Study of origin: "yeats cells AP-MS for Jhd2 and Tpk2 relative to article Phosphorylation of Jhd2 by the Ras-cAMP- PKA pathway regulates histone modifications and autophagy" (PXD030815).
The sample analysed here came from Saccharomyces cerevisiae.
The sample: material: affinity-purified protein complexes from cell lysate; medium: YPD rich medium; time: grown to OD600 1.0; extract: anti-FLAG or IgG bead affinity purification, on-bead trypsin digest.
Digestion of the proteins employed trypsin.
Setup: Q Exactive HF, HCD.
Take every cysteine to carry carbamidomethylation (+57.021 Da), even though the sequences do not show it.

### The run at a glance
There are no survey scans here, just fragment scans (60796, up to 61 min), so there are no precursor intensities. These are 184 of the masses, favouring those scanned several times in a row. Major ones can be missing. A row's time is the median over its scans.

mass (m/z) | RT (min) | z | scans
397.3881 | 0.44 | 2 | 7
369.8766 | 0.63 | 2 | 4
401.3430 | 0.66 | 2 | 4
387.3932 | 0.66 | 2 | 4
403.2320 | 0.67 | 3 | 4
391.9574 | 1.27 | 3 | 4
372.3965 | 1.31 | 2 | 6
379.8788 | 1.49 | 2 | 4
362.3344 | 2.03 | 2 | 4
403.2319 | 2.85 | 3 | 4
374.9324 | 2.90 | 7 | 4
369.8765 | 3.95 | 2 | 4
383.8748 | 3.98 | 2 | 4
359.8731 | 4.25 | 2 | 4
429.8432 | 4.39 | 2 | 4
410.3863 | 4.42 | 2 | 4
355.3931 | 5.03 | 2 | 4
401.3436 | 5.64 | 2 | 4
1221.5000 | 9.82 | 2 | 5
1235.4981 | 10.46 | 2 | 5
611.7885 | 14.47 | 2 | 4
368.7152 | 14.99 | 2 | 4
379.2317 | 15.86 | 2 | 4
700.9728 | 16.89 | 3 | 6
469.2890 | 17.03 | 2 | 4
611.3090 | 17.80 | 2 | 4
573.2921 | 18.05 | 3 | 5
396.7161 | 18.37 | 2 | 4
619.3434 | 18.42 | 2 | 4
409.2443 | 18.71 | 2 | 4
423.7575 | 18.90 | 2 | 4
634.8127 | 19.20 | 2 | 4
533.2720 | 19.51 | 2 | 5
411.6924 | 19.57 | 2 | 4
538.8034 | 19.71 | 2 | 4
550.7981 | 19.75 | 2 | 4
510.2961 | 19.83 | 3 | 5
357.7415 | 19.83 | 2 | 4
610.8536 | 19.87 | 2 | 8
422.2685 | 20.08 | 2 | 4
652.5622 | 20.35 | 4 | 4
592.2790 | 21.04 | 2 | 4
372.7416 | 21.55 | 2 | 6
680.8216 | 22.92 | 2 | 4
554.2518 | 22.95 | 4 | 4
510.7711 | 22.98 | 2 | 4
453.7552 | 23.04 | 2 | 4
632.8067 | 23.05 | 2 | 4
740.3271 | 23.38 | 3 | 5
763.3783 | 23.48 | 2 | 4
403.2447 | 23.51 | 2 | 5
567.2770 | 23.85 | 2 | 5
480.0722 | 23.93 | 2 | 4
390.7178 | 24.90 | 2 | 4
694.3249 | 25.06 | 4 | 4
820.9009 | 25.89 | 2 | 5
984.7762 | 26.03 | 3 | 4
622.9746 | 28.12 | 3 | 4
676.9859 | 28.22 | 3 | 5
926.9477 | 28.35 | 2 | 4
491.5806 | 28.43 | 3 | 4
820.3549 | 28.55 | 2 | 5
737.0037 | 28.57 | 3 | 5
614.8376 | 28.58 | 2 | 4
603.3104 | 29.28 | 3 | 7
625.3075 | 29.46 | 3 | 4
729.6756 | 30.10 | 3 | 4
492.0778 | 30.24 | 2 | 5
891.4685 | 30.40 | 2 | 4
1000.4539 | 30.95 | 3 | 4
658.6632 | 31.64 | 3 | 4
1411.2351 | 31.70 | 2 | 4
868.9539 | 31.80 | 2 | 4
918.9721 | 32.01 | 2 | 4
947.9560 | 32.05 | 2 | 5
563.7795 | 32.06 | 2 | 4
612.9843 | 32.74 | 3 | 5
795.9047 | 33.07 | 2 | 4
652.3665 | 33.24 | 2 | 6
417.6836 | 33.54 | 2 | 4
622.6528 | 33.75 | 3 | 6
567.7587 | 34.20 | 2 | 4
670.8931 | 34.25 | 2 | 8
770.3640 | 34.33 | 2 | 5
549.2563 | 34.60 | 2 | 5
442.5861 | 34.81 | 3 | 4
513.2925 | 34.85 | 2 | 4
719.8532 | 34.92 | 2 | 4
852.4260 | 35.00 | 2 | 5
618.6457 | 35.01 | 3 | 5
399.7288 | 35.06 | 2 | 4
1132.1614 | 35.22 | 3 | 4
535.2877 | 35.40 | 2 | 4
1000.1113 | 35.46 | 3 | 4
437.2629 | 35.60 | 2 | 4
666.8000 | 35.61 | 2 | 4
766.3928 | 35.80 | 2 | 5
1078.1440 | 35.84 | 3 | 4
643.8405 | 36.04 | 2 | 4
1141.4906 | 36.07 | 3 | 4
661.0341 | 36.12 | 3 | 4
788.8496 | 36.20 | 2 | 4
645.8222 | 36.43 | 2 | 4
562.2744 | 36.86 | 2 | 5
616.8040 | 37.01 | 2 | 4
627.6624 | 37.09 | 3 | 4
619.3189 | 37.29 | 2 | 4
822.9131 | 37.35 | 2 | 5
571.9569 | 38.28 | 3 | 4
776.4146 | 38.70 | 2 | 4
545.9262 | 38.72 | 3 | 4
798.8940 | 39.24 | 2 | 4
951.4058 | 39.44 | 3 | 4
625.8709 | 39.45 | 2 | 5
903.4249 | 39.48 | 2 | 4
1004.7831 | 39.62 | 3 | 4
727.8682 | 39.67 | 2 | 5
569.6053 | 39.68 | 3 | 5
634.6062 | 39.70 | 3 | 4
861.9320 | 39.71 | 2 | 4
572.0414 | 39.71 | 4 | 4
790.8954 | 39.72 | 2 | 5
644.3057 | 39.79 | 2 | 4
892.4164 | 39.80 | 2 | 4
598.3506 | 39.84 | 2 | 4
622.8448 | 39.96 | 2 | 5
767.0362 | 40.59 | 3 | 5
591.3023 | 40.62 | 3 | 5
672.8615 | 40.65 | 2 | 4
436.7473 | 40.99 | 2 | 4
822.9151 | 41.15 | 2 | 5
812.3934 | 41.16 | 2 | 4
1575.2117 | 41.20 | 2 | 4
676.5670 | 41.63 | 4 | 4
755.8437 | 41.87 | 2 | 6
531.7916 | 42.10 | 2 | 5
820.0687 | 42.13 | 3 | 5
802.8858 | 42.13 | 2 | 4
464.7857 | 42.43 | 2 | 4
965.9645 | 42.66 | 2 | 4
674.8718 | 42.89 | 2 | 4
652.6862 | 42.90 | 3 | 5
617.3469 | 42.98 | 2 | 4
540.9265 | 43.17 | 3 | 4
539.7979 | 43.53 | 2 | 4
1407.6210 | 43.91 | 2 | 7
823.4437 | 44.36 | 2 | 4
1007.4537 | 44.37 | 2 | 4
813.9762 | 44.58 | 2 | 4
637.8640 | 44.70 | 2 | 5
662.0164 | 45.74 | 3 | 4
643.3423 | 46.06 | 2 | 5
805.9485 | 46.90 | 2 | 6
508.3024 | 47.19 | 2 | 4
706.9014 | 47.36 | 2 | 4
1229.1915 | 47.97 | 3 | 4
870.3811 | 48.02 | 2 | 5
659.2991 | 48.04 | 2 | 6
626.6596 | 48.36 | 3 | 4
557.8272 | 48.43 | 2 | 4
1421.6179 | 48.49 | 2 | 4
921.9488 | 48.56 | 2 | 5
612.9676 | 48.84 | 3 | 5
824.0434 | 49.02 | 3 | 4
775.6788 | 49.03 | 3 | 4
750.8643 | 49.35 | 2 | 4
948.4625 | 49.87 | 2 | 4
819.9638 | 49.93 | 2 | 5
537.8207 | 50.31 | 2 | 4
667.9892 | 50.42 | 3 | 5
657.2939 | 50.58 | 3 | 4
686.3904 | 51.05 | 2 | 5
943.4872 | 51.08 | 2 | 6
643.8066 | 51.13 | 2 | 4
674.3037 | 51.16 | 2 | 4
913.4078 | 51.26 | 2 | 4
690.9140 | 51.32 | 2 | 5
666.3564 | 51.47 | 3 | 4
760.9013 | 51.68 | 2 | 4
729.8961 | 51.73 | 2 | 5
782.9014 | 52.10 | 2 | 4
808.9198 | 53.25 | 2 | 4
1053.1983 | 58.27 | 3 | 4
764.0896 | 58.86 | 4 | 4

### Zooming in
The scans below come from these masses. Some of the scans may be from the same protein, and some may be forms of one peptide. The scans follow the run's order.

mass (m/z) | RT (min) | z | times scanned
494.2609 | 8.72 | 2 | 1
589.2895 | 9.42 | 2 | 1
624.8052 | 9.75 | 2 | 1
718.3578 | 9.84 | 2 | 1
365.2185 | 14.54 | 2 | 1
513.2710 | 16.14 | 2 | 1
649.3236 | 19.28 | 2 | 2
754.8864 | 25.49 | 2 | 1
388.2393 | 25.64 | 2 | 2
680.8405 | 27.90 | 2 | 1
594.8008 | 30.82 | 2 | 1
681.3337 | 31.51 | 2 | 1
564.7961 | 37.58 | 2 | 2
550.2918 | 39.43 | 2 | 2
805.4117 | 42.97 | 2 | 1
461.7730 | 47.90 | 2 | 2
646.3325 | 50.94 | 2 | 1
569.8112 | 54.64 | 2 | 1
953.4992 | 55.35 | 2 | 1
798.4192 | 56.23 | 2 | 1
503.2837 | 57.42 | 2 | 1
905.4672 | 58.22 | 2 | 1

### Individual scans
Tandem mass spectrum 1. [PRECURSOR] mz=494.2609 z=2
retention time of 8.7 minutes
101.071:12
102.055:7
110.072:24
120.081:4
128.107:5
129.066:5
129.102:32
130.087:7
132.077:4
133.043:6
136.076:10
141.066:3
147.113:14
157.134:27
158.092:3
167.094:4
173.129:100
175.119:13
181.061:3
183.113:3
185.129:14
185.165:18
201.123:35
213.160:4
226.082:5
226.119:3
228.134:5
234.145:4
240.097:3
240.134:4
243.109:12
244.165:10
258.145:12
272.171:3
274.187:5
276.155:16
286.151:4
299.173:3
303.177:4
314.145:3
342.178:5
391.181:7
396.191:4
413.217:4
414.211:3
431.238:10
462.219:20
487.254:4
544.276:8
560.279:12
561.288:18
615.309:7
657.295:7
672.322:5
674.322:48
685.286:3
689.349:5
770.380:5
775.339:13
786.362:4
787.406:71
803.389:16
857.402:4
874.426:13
Rank 1: LANQVADEK (confident)
Explained peaks:
Imm-Q	101.071
Imm-E	102.055
y1-H2O	129.102
y1-NH3	130.087
y1	147.113
a2	157.134
b2	185.129
y2-H2O	258.145
y2	276.155
b3	299.173
ANQ internal	314.145
NQV internal	342.178
y3	391.181
ANQV internal	413.217
y4	462.219
y5	561.288
y6-NH3	672.322
y6	689.349
y7-NH3	786.362
y7	803.389
y8-NH3	857.402
y8	874.426

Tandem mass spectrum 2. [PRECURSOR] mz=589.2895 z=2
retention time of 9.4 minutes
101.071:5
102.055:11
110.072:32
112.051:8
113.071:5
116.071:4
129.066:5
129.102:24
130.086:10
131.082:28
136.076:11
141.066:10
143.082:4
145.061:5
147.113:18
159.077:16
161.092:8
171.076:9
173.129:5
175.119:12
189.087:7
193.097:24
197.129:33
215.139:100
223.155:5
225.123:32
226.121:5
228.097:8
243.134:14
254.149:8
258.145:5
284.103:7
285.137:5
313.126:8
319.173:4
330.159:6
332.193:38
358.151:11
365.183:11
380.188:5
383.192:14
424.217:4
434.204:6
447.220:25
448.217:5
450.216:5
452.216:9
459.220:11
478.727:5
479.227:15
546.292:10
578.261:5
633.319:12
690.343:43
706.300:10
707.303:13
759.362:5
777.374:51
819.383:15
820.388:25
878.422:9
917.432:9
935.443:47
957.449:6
Rank 1: ELGTSGSVDGQK (confident)
Explained peaks:
Imm-Q	101.071
a1	102.055
y1-H2O	129.102
y1-NH3	130.086
GT-CO internal	131.082
GT-H2O internal	141.066
SG internal	145.061
y1	147.113
GT internal	159.077
TS-CO internal	161.092
TS-H2O internal	171.076
TS internal	189.087
a2	215.139
b2-H2O	225.123
b2	243.134
y2-NH3	258.145
y3	332.193
y8-H2O(2+)	380.188
b4-H2O	383.192
y4	447.220
y10-H2O(2+)	459.220
y5	546.292
y6	633.319
y7	690.343
y8-H2O	759.362
y8	777.374
y9	878.422
y10-H2O	917.432
y10	935.443

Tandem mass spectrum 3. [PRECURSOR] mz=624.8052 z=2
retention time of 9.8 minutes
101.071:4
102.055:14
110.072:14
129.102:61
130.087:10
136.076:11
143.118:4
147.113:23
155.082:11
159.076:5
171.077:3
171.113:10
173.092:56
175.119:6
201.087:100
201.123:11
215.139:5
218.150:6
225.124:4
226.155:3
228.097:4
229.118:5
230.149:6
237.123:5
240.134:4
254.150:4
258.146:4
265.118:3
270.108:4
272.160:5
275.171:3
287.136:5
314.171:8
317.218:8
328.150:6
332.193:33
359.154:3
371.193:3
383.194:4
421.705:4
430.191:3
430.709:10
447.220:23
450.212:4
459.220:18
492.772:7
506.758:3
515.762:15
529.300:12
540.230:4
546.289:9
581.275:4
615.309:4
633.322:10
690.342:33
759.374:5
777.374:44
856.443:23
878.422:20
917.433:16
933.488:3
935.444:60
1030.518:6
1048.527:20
Compared with scan 2, the neutral mass is about 71.03 Da heavier. Recurring here: scan 2's y3, y4, y5, y6, y7, y8, y9 and y10. Shifted by that mass: that scan's b2 to 314.171 (b3 here).
Rank 1: AELGTSGSVDGQK (confident)
Explained peaks:
Imm-Q	101.071
Imm-E	102.055
y1-H2O	129.102
y1-NH3	130.087
LG-CO internal	143.118
y1	147.113
GT internal	159.076
LG internal	171.113
a2	173.092
b2	201.087
LGT-H2O internal	254.150
y2-NH3	258.146
LGT internal	272.160
y2	275.171
b3	314.171
y3	332.193
GSVD internal	359.154
b4	371.193
y4-NH3	430.191
y9-H2O(2+)	430.709
y4	447.220
y10-H2O(2+)	459.220
y11-H2O(2+)	515.762
y5	546.289
y6-H2O	615.309
y6	633.322
y7	690.342
y8	777.374
y9	878.422
y10	935.444
y11-H2O	1030.518
y11	1048.527

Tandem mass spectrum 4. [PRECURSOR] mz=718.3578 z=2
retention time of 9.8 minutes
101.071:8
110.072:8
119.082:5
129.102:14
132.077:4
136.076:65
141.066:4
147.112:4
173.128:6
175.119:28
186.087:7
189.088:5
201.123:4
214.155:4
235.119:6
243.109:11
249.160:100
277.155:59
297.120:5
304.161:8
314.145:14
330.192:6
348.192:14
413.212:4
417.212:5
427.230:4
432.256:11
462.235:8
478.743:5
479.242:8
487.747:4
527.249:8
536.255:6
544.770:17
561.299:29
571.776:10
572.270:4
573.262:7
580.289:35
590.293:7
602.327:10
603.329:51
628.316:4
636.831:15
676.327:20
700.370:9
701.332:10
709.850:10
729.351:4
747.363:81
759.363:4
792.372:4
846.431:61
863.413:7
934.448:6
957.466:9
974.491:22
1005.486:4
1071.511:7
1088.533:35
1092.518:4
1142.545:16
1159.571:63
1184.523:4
Rank 1: YLANQVADEKER (fairly confident)
Explained peaks:
Imm-Q	101.071
Imm-Y	136.076
y1	175.119
AN internal	186.087
NQ internal	243.109
a2	249.160
b2	277.155
y2	304.161
ANQ internal	314.145
b3	348.192
ANQV internal	413.212
LANQ internal	427.230
y3	432.256
b4	462.235
y8-H2O(2+)	478.743
y8(2+)	487.747
y9-NH3(2+)	536.255
y9(2+)	544.770
y4	561.299
y10-NH3(2+)	571.776
b5-NH3	573.262
y10(2+)	580.289
b5	590.293
y11-NH3(2+)	628.316
y11(2+)	636.831
y5	676.327
p-NH3(2+)	709.850
y6-H2O	729.351
y6	747.363
y7	846.431
y8-NH3	957.466
y8	974.491
y9-NH3	1071.511
y9	1088.533
y10-NH3	1142.545
y10	1159.571

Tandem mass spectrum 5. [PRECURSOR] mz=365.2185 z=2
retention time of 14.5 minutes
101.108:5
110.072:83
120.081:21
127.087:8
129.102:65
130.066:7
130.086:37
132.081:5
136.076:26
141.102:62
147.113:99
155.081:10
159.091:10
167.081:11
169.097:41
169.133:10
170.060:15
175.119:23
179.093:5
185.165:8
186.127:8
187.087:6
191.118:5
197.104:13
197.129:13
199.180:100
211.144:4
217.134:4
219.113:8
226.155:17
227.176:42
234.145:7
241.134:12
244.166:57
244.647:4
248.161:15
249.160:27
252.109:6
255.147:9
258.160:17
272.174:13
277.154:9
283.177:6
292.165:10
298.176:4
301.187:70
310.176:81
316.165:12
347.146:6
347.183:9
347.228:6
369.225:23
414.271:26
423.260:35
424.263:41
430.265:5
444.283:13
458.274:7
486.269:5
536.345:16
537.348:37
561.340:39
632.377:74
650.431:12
Rank 1: PAFLGPK (confident)
Explained peaks:
Imm-K	101.108
Imm-F	120.081
y1-H2O	129.102
y1-NH3	130.086
a2	141.102
y1	147.113
b2	169.097
y2-H2O	226.155
y2	244.166
y3-H2O	283.177
y3	301.187
b3	316.165
y4	414.271
a5	458.274
b5	486.269
y5	561.340
y6	632.377

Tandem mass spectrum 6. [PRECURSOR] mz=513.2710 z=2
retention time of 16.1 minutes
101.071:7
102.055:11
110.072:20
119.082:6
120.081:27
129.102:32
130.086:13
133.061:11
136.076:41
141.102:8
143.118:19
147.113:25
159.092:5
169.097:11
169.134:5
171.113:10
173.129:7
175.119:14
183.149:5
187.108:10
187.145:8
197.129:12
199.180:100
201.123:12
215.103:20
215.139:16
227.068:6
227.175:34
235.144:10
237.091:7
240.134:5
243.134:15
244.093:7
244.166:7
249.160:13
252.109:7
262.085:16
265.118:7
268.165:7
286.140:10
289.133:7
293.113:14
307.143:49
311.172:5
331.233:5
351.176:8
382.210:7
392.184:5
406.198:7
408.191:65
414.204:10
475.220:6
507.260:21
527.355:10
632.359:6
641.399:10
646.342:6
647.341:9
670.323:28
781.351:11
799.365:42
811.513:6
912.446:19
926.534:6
Rank 1: ILEYVTCK (confident)
Explained peaks:
Imm-E	102.055
y1-H2O	129.102
y1-NH3	130.086
Imm-Y	136.076
y1	147.113
VT-CO internal	173.129
a2	199.180
VT internal	201.123
LE-CO internal	215.139
b2	227.175
LE internal	243.134
TC internal	262.085
EY-CO internal	265.118
y2-H2O	289.133
EY internal	293.113
y2	307.143
EYV internal	392.184
LEY internal	406.198
y3	408.191
y4	507.260
y5	670.323
y6-H2O	781.351
y6	799.365
y7	912.446

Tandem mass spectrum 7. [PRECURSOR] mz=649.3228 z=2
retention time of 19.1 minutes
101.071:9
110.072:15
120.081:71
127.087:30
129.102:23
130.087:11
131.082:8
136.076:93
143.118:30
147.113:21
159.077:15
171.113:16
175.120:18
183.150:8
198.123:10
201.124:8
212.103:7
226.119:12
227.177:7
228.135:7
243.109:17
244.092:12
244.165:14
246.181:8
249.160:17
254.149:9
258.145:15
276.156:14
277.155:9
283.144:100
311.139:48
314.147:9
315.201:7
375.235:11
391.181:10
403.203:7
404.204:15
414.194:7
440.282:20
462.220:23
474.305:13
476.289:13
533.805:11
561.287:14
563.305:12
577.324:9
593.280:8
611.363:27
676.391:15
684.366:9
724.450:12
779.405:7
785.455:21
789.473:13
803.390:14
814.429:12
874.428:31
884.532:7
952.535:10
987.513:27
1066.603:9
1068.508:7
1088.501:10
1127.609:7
Against scan 1, the neutral mass is about 310.12 Da heavier. The peaks in common include scan 1's y1, y2, y3, y4, y5, y7 and y8.
Rank 1: FYLANQVADEK (confident)
Explained peaks:
Imm-Q	101.071
Imm-F	120.081
y1-H2O	129.102
y1-NH3	130.087
Imm-Y	136.076
VA-CO internal	143.118
y1	147.113
VA internal	171.113
QV internal	228.135
NQ internal	243.109
YL-CO internal	249.160
y2-H2O	258.145
y2	276.156
YL internal	277.155
a2	283.144
b2	311.139
ANQ internal	314.147
y3	391.181
y4	462.220
y5	561.287
y7	803.390
y8	874.428
y9	987.513

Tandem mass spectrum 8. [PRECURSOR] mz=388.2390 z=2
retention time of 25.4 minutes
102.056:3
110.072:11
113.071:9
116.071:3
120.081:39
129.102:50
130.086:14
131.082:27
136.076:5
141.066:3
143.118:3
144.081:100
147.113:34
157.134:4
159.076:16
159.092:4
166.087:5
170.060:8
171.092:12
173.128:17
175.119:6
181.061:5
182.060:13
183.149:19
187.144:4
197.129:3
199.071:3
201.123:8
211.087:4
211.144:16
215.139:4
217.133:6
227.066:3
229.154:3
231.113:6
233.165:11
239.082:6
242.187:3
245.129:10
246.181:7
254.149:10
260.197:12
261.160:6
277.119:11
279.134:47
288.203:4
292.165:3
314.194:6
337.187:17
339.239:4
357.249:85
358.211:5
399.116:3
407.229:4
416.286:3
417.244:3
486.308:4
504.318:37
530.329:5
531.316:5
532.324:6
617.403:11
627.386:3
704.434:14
Rank 1: ASLFPLK (confident)
Explained peaks:
Imm-F	120.081
y1-H2O	129.102
y1-NH3	130.086
a2	131.082
b2-H2O	141.066
y1	147.113
b2	159.076
y2-H2O	242.187
b3-H2O	254.149
y2	260.197
y3-H2O	339.239
y3	357.249
LFP internal	358.211
y4-H2O	486.308
y4	504.318
y5	617.403
y6	704.434

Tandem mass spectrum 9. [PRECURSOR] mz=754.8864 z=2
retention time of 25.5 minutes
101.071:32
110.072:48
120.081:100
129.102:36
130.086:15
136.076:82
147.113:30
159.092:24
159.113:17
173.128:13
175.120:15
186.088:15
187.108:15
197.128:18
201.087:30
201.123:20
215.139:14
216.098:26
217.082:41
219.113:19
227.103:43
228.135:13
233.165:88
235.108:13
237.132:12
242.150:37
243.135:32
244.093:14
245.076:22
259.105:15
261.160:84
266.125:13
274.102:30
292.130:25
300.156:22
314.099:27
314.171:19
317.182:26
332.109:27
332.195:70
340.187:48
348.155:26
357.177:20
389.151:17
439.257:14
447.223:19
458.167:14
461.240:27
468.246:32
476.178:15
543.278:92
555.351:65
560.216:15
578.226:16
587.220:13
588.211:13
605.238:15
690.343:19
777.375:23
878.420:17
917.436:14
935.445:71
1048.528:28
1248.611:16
Compared with scan 3, the neutral mass is about 260.16 Da heavier. Shared peaks include scan 3's y1, y4, y7, y8, y9, y10 and y11. Shifted by that mass: scan 3's b2 to 461.240 (b4 here).
Rank 1: LFAELGTSGSVDGQK (confident)
Explained peaks:
Imm-Q	101.071
Imm-F	120.081
y1-H2O	129.102
y1-NH3	130.086
y1	147.113
a2	233.165
b2	261.160
ELG internal	300.156
AEL internal	314.171
b3	332.195
FAE internal	348.155
y4	447.223
b4	461.240
y7	690.343
y8	777.375
y9	878.420
y10-H2O	917.436
y10	935.445
y11	1048.528
y13	1248.611

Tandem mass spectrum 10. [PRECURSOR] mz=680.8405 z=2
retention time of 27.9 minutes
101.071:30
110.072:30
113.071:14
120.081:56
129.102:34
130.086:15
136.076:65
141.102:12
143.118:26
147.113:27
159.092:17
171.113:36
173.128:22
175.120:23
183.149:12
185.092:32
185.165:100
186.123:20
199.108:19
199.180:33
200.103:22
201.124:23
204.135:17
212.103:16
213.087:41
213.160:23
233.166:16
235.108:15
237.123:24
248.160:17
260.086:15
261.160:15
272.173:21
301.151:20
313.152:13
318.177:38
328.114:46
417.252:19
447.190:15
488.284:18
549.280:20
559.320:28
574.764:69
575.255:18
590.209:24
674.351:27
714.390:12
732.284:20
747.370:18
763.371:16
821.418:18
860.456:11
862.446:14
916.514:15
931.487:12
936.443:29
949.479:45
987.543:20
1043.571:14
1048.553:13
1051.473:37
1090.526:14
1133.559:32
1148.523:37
Rank 1: VIPDDFDAAVNGK (confident)
Explained peaks:
Imm-F	120.081
y1-H2O	129.102
y1-NH3	130.086
y1	147.113
a2	185.165
y2-H2O	186.123
y2	204.135
b2	213.160
y3-NH3	301.151
y3	318.177
PDD internal	328.114
y5	488.284
y6	559.320
y11(2+)	574.764
PDDFD internal	590.209
y7	674.351
y8	821.418
y9	936.443
y10	1051.473
y11	1148.523

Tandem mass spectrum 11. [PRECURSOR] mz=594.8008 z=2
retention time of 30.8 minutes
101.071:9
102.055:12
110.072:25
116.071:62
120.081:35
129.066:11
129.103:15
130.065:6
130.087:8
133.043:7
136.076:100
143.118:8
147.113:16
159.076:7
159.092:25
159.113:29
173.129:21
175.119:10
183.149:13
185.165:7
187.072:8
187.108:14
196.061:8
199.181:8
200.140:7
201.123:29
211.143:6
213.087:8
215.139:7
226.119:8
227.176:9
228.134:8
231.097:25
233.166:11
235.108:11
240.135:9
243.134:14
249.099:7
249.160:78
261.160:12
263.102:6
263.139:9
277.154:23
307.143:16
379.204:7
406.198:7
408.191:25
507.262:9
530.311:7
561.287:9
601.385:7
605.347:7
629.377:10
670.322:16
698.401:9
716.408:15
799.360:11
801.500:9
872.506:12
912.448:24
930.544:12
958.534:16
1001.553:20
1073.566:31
Relative to scan 6, this peptide measures about 163.06 Da heavier. Shared peaks include that scan's y1, y2, y3, y4, y5, y6 and y7.
Rank 1: YILEYVTCK (confident)
Explained peaks:
Imm-E	102.055
y1-H2O	129.103
y1-NH3	130.087
Imm-C(cam)	133.043
Imm-Y	136.076
y1	147.113
a2	249.160
b2	277.154
y2	307.143
LEY internal	406.198
y3	408.191
y4	507.262
y5	670.322
y6	799.360
y7	912.448

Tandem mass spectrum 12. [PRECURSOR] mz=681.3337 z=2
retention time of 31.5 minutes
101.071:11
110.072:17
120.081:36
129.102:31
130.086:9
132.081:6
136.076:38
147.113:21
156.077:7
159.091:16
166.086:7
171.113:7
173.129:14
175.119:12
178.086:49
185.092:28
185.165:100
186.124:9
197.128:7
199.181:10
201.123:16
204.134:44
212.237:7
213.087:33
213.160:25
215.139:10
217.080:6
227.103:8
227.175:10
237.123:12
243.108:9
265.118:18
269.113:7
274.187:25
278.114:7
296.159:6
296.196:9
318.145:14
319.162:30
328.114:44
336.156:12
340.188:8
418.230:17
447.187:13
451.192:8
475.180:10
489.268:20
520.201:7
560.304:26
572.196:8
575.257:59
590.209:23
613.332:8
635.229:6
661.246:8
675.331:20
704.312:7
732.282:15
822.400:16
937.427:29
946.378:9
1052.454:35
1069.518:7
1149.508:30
Relative to scan 10, the neutral mass is about 0.99 Da heavier. The peaks in common include that scan's b2, y1 and y2. Shifted by that mass: scan 10's y3 to 319.162, y5 to 489.268, y6 to 560.304, y7 to 675.331, y8 to 822.400.
Rank 1: VIPDDFDAAVN(+0.98)GK (confident)
Explained peaks:
Imm-F	120.081
y1-H2O	129.102
y1-NH3	130.086
y1	147.113
AV internal	171.113
PD-CO internal	185.092
a2	185.165
y2-H2O	186.124
y2	204.134
PD internal	213.087
b2	213.160
y3	319.162
PDD internal	328.114
y4	418.230
PDDF internal	475.180
y5	489.268
y6	560.304
y11(2+)	575.257
PDDFD internal	590.209
PDDFDA internal	661.246
y7	675.331
y8	822.400
y9	937.427
y10	1052.454
y11	1149.508

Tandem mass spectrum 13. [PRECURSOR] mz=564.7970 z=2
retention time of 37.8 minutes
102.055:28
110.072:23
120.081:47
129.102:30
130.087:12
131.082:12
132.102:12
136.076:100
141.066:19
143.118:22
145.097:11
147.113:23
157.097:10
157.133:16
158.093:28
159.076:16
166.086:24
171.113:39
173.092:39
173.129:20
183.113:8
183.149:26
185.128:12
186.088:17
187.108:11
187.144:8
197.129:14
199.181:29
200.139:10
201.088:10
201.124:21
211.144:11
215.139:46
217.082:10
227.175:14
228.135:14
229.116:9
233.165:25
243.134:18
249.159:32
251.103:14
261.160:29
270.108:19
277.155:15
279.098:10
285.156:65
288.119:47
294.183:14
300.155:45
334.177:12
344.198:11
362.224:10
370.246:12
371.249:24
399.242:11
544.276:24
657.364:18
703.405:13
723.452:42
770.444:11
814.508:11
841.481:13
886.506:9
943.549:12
Rank 1: ASEALISYFK (fairly confident)
Explained peaks:
Imm-E	102.055
Imm-F	120.081
y1-H2O	129.102
y1-NH3	130.087
a2	131.082
Imm-Y	136.076
b2-H2O	141.066
y1	147.113
b2	159.076
b3-H2O	270.108
y2-NH3	277.155
b3	288.119
y2	294.183
y4	544.276
y5	657.364
y6	770.444
y7	841.481

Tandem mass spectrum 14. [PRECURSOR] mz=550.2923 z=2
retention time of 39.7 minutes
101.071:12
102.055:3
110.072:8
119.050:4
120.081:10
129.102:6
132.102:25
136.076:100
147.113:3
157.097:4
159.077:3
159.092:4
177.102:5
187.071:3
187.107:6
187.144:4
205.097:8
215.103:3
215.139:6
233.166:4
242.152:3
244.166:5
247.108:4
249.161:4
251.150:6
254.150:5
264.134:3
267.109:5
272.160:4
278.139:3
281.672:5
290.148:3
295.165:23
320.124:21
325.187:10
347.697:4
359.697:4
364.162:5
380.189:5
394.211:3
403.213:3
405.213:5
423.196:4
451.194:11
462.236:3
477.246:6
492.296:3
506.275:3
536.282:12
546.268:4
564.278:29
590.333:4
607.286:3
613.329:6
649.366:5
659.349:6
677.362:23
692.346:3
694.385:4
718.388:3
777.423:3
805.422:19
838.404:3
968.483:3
Rank 1: SPEHLIQYL (confident)
Explained peaks:
Imm-Q	101.071
Imm-E	102.055
Imm-H	110.072
y1	132.102
Imm-Y	136.076
a2	157.097
IQ internal	242.152
HL internal	251.150
EH internal	267.109
y2	295.165
PEH internal	364.162
b7-H2O(2+)	394.211
b7(2+)	403.213
y3-H2O	405.213
a4	423.196
b4	451.194
PEHL internal	477.246
HLIQ internal	492.296
a5	536.282
b5-H2O	546.268
b5	564.278
PEHLI internal	590.333
a6	649.366
b6-H2O	659.349
b6	677.362
PEHLIQ internal	718.388
a7	777.423
b7	805.422
b8	968.483

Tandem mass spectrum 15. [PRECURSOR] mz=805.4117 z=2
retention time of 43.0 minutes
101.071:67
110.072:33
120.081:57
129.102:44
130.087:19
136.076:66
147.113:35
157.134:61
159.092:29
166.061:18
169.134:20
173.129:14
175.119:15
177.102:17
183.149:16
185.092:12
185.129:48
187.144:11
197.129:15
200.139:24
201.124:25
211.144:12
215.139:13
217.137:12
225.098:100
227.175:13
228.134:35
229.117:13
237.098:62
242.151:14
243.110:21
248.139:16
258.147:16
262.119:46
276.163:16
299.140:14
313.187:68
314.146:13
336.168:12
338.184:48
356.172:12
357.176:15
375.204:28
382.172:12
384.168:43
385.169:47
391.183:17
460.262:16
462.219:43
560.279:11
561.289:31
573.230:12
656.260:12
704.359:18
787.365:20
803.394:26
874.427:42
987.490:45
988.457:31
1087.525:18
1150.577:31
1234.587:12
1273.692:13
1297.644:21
Compared with scan 7, this peptide measures about 312.18 Da heavier. The peaks in common include scan 7's y1, y3, y4, y5, y7 and y8.
Rank 1: AIQFYLANQVADEK (confident)
Explained peaks:
Imm-Q	101.071
Imm-F	120.081
y1-H2O	129.102
y1-NH3	130.087
Imm-Y	136.076
y1	147.113
a2	157.134
b2	185.129
y2-H2O	258.147
b3	313.187
ANQ internal	314.146
y3	391.183
y4	462.219
y5	561.289
y7	803.394
y8	874.427
y10	1150.577
y11	1297.644

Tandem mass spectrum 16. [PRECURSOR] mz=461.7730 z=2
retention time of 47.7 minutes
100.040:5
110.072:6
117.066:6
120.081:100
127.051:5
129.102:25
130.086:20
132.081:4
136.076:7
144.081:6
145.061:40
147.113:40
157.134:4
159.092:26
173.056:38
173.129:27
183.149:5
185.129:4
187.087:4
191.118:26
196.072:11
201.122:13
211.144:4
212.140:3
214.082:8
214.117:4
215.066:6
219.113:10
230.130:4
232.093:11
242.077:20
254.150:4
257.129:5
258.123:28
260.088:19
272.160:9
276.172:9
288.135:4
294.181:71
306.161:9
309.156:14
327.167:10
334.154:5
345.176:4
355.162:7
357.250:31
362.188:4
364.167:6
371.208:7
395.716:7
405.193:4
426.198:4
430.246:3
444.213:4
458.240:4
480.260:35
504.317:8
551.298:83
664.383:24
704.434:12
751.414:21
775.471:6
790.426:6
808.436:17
Compared with scan 8, this peptide measures about 147.07 Da heavier. Recurring here: scan 8's y1, y3, y4 and y6.
Rank 1: FASLFPLK (confident)
Explained peaks:
Imm-F	120.081
y1-H2O	129.102
y1-NH3	130.086
y1	147.113
a2	191.118
b2	219.113
ASL-H2O internal	254.150
ASL internal	272.160
b3-H2O	288.135
y3	357.250
y4	504.317
y6	704.434
y7	775.471

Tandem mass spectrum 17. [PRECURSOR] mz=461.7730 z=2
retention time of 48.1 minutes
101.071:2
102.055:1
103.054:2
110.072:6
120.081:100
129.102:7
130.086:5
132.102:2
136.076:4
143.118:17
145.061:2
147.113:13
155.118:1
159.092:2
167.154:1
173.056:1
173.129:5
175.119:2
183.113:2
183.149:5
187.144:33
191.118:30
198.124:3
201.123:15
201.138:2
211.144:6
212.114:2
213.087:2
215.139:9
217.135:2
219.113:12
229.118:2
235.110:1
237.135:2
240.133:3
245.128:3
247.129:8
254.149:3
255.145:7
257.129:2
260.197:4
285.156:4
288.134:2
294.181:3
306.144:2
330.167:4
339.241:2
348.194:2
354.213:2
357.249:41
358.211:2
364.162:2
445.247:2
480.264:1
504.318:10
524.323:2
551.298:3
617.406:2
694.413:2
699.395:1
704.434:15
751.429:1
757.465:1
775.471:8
Same precursor as scan 16 and at about the same time. Shared peaks include that scan's b2, y1, y3, y4, y6 and y7.
Rank 1: FASLFPLK (confident)
Explained peaks:
Imm-F	120.081
y1-H2O	129.102
y1-NH3	130.086
y1	147.113
SL-CO internal	173.129
SL-H2O internal	183.113
PL-CO internal	183.149
a2	191.118
SL internal	201.123
PL internal	211.144
FP-CO internal	217.135
b2	219.113
FP internal	245.128
y2	260.197
b3-H2O	288.134
b3	306.144
y3-H2O	339.241
SLF internal	348.194
y3	357.249
LFP internal	358.211
SLFP internal	445.247
y4	504.318
y5	617.406
y6	704.434
y7-H2O	757.465
y7	775.471

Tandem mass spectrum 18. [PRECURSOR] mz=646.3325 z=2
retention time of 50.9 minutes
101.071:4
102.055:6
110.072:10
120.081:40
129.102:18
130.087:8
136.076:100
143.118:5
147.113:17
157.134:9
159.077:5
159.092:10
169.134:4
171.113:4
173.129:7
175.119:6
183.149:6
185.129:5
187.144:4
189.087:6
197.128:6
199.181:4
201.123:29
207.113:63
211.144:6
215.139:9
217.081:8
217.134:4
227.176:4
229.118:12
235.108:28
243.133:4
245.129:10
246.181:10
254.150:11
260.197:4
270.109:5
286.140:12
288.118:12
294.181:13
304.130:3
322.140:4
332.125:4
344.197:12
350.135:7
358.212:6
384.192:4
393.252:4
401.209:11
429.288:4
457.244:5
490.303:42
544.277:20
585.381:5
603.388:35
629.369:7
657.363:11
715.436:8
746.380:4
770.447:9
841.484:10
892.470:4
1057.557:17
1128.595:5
Relative to scan 13, this peptide measures about 163.07 Da heavier. Shared peaks include that scan's y1, y2, y4, y5, y6 and y7. Shifted by that mass: scan 13's b2 to 322.140 (b3 here).
Rank 1: YASEALISYFK (confident)
Explained peaks:
Imm-E	102.055
Imm-F	120.081
y1-H2O	129.102
y1-NH3	130.087
Imm-Y	136.076
y1	147.113
AL-CO internal	157.134
AS internal	159.077
IS-CO internal	173.129
AL internal	185.129
SE-CO internal	189.087
LI-CO internal	199.181
IS internal	201.123
a2	207.113
SE internal	217.081
LI internal	227.176
b2	235.108
ASE-H2O internal	270.109
ASE internal	288.118
y2	294.181
b3-H2O	304.130
b3	322.140
y3	457.244
y4	544.277
y5	657.363
y6	770.447
y7	841.484
y9	1057.557
y10	1128.595

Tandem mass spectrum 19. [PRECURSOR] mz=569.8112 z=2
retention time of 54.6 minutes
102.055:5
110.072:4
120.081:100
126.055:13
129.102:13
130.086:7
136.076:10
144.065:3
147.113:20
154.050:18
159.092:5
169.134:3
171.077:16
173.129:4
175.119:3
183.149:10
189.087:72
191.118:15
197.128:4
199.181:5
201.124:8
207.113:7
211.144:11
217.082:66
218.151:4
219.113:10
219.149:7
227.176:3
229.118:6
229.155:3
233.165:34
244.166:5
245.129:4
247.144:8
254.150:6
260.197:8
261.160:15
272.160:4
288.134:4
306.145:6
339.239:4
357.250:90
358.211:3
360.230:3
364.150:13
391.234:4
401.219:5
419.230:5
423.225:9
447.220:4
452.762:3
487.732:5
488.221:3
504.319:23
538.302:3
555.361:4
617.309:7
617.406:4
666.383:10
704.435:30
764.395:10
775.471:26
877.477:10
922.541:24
Compared with scan 16, the neutral mass is about 216.08 Da heavier. Recurring here: that scan's y1, y3, y4, y6 and y7.
Rank 1: SEFASLFPLK (confident)
Explained peaks:
Imm-E	102.055
Imm-F	120.081
y1-H2O	129.102
y1-NH3	130.086
y1	147.113
SL-CO internal	173.129
PL-CO internal	183.149
a2	189.087
FA-CO internal	191.118
SL internal	201.124
PL internal	211.144
b2	217.082
FA internal	219.113
LF-CO internal	233.165
FP internal	245.129
ASL-H2O internal	254.150
y2	260.197
LF internal	261.160
ASL internal	272.160
FAS-H2O internal	288.134
FAS internal	306.145
y3-H2O	339.239
y3	357.250
LFP internal	358.211
b3	364.150
FASL internal	419.230
y4	504.319
y5	617.406
y6	704.435
y7	775.471
y8	922.541

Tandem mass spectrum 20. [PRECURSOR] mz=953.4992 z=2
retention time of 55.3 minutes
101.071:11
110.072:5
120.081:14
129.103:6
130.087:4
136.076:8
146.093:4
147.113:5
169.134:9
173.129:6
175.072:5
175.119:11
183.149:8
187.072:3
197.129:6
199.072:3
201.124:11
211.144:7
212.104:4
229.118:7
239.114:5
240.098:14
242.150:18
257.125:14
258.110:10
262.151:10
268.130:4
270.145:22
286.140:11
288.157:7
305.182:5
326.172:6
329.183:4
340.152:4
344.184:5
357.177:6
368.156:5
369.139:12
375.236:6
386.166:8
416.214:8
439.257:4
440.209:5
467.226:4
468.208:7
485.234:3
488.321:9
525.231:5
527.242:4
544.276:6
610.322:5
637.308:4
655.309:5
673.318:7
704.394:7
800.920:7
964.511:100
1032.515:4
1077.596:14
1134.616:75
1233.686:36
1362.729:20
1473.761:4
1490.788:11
Rank 1: SSIQQEVGLPYSELLSR (confident)
Explained peaks:
Imm-Q	101.071
Imm-Y	136.076
SI-CO internal	173.129
b2	175.072
y1	175.119
LP-CO internal	183.149
SI internal	201.124
LP internal	211.144
EV internal	229.118
QE-H2O internal	240.098
IQ internal	242.150
QQ internal	257.125
QE internal	258.110
y2	262.151
EVG-H2O internal	268.130
b3-H2O	270.145
EVG internal	286.140
b3	288.157
SIQ internal	329.183
QEV internal	357.177
QQE-H2O internal	368.156
y3	375.236
QQE internal	386.166
b4	416.214
QQEV internal	485.234
y4	488.321
b5-NH3	527.242
b5	544.276
b6-H2O	655.309
b6	673.318
y6	704.394
y14-H2O(2+)	800.920
y8	964.511
y9	1077.596
y10	1134.616
y11	1233.686
y12	1362.729
y13-NH3	1473.761
y13	1490.788

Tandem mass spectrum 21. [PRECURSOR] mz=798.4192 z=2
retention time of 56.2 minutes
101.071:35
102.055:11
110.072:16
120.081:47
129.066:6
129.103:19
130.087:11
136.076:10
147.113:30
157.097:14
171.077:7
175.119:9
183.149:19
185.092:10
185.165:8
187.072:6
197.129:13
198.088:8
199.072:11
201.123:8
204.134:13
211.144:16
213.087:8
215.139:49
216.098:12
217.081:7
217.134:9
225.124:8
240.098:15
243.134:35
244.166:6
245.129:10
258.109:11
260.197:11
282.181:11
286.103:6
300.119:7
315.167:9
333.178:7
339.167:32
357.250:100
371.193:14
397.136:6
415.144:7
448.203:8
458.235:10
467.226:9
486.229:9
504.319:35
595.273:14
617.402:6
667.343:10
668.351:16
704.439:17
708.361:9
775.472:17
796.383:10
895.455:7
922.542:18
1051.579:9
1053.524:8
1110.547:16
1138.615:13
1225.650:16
Against scan 19, this peptide measures about 457.22 Da heavier. Recurring here: that scan's y1, y2, y3, y4, y5, y6, y7 and y8.
Rank 1: LEQSSEFASLFPLK (confident)
Explained peaks:
Imm-Q	101.071
Imm-E	102.055
Imm-F	120.081
y1-H2O	129.103
y1-NH3	130.087
y1	147.113
PL-CO internal	183.149
QS-H2O internal	198.088
SE-H2O internal	199.072
SL internal	201.123
PL internal	211.144
a2	215.139
QS internal	216.098
SE internal	217.081
FP-CO internal	217.134
b2-H2O	225.124
EQ-H2O internal	240.098
b2	243.134
FP internal	245.129
EQ internal	258.109
y2	260.197
y3	357.250
b3	371.193
y4	504.319
y5	617.402
y12-H2O(2+)	668.351
y6	704.439
y7	775.472
y8	922.542
y9	1051.579
y10	1138.615
y11	1225.650

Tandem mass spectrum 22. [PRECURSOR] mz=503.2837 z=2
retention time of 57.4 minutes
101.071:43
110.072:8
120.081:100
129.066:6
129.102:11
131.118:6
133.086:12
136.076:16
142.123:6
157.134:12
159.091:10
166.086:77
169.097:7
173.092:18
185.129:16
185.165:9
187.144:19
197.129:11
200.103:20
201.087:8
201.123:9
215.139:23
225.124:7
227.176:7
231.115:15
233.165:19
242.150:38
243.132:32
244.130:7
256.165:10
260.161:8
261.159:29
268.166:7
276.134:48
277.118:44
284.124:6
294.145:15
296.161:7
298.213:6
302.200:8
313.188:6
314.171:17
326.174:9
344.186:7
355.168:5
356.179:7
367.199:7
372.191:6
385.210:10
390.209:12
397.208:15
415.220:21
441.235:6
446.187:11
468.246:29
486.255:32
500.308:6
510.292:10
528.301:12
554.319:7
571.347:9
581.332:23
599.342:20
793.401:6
Rank 1: LTEALAIQF (confident)
Explained peaks:
Imm-Q	101.071
Imm-F	120.081
y1	166.086
a2	187.144
b2-H2O	197.129
b2	215.139
ALA internal	256.165
y2-H2O	276.134
y2-NH3	277.118
y2	294.145
EAL-H2O internal	296.161
LAI internal	298.213
AIQ internal	313.188
EAL internal	314.171
b3-H2O	326.174
b3	344.186
EALA internal	385.210
y3-NH3	390.209
b4-H2O	397.208
b4	415.220
a5	500.308
b5-H2O	510.292
b5	528.301
a6	571.347
b6-H2O	581.332
b6	599.342

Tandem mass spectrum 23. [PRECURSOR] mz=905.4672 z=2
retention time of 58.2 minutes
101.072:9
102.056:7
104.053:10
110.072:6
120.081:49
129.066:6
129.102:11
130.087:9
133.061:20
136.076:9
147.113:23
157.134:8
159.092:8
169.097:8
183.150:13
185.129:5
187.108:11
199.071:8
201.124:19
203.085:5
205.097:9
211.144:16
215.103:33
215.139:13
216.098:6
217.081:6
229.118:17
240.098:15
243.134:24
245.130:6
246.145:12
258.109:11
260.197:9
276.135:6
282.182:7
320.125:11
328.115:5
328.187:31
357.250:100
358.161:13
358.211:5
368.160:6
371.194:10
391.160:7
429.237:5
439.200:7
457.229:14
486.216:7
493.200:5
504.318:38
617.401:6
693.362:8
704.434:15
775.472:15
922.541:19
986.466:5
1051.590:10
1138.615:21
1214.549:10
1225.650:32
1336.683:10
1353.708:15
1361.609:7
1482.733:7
Relative to scan 21, the neutral mass is about 214.10 Da heavier. Shared peaks include that scan's y4, y5, y6, y7, y8, y9, y10 and y11. Shifted by that mass: that scan's b2 to 457.229 (b4 here).
Rank 1: VDLEQSSEFASLFPLK (confident)
Explained peaks:
Imm-Q	101.072
Imm-E	102.056
Imm-F	120.081
y1-H2O	129.102
y1-NH3	130.087
y1	147.113
PL-CO internal	183.150
a2	187.108
SE-H2O internal	199.071
SL internal	201.124
PL internal	211.144
b2	215.103
LE-CO internal	215.139
QS internal	216.098
SE internal	217.081
DL internal	229.118
EQ-H2O internal	240.098
LE internal	243.134
FP internal	245.130
EQ internal	258.109
y2	260.197
b3	328.187
y3	357.250
DLE internal	358.161
LFP internal	358.211
LEQ internal	371.194
a4	429.237
b4	457.229
DLEQ internal	486.216
y4	504.318
y5	617.401
y6	704.434
y7	775.472
y8	922.541
y9	1051.590
y10	1138.615
y11	1225.650
y12-NH3	1336.683
y12	1353.708

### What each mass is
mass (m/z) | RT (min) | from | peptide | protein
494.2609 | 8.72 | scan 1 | LANQVADEK | TEF4
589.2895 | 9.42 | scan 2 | ELGTSGSVDGQK | SUI3
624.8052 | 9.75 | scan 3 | AELGTSGSVDGQK | SUI3
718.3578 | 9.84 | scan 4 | YLANQVADEKER | TEF4
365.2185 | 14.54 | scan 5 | PAFLGPK | TEF4
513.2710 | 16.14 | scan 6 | ILEYVTCK | SUI3
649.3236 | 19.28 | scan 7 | FYLANQVADEK | TEF4
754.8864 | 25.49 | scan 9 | LFAELGTSGSVDGQK | SUI3
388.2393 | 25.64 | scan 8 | ASLFPLK | TEF4
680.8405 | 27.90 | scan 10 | VIPDDFDAAVNGK | SUI3
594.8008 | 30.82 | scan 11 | YILEYVTCK | SUI3
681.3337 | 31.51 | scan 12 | VIPDDFDAAVN(+0.98)GK | SUI3
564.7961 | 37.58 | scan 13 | ASEALISYFK | TEF4
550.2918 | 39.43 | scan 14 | SPEHLIQYL | SUI3
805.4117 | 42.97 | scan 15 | AIQFYLANQVADEK | TEF4
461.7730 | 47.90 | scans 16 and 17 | FASLFPLK | TEF4
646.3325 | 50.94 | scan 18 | YASEALISYFK | TEF4
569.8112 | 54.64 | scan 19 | SEFASLFPLK | TEF4
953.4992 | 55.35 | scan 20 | SSIQQEVGLPYSELLSR | SUI3
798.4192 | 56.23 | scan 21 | LEQSSEFASLFPLK | TEF4
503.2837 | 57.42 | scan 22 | LTEALAIQF | TEF4
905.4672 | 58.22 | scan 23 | VDLEQSSEFASLFPLK | TEF4

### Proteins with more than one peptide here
- Scans 1, 4, 5, 7, 8, 13, 15, 16, 17, 18, 19, 21, 22 and 23: 13 peptides of Elongation factor 1-gamma 2 (TEF4, P36008). These scans cover residues 15-25, 31-46, 49-55 and 59-79 of its 412 residues.
- Scans 2, 3, 6, 9, 10, 11, 12, 14 and 20: 8 peptides of Eukaryotic translation initiation factor 2 subunit beta (SUI3, P09064). These scans cover residues 24-36, 121-137, 187-209 and 229-237 of its 285 residues.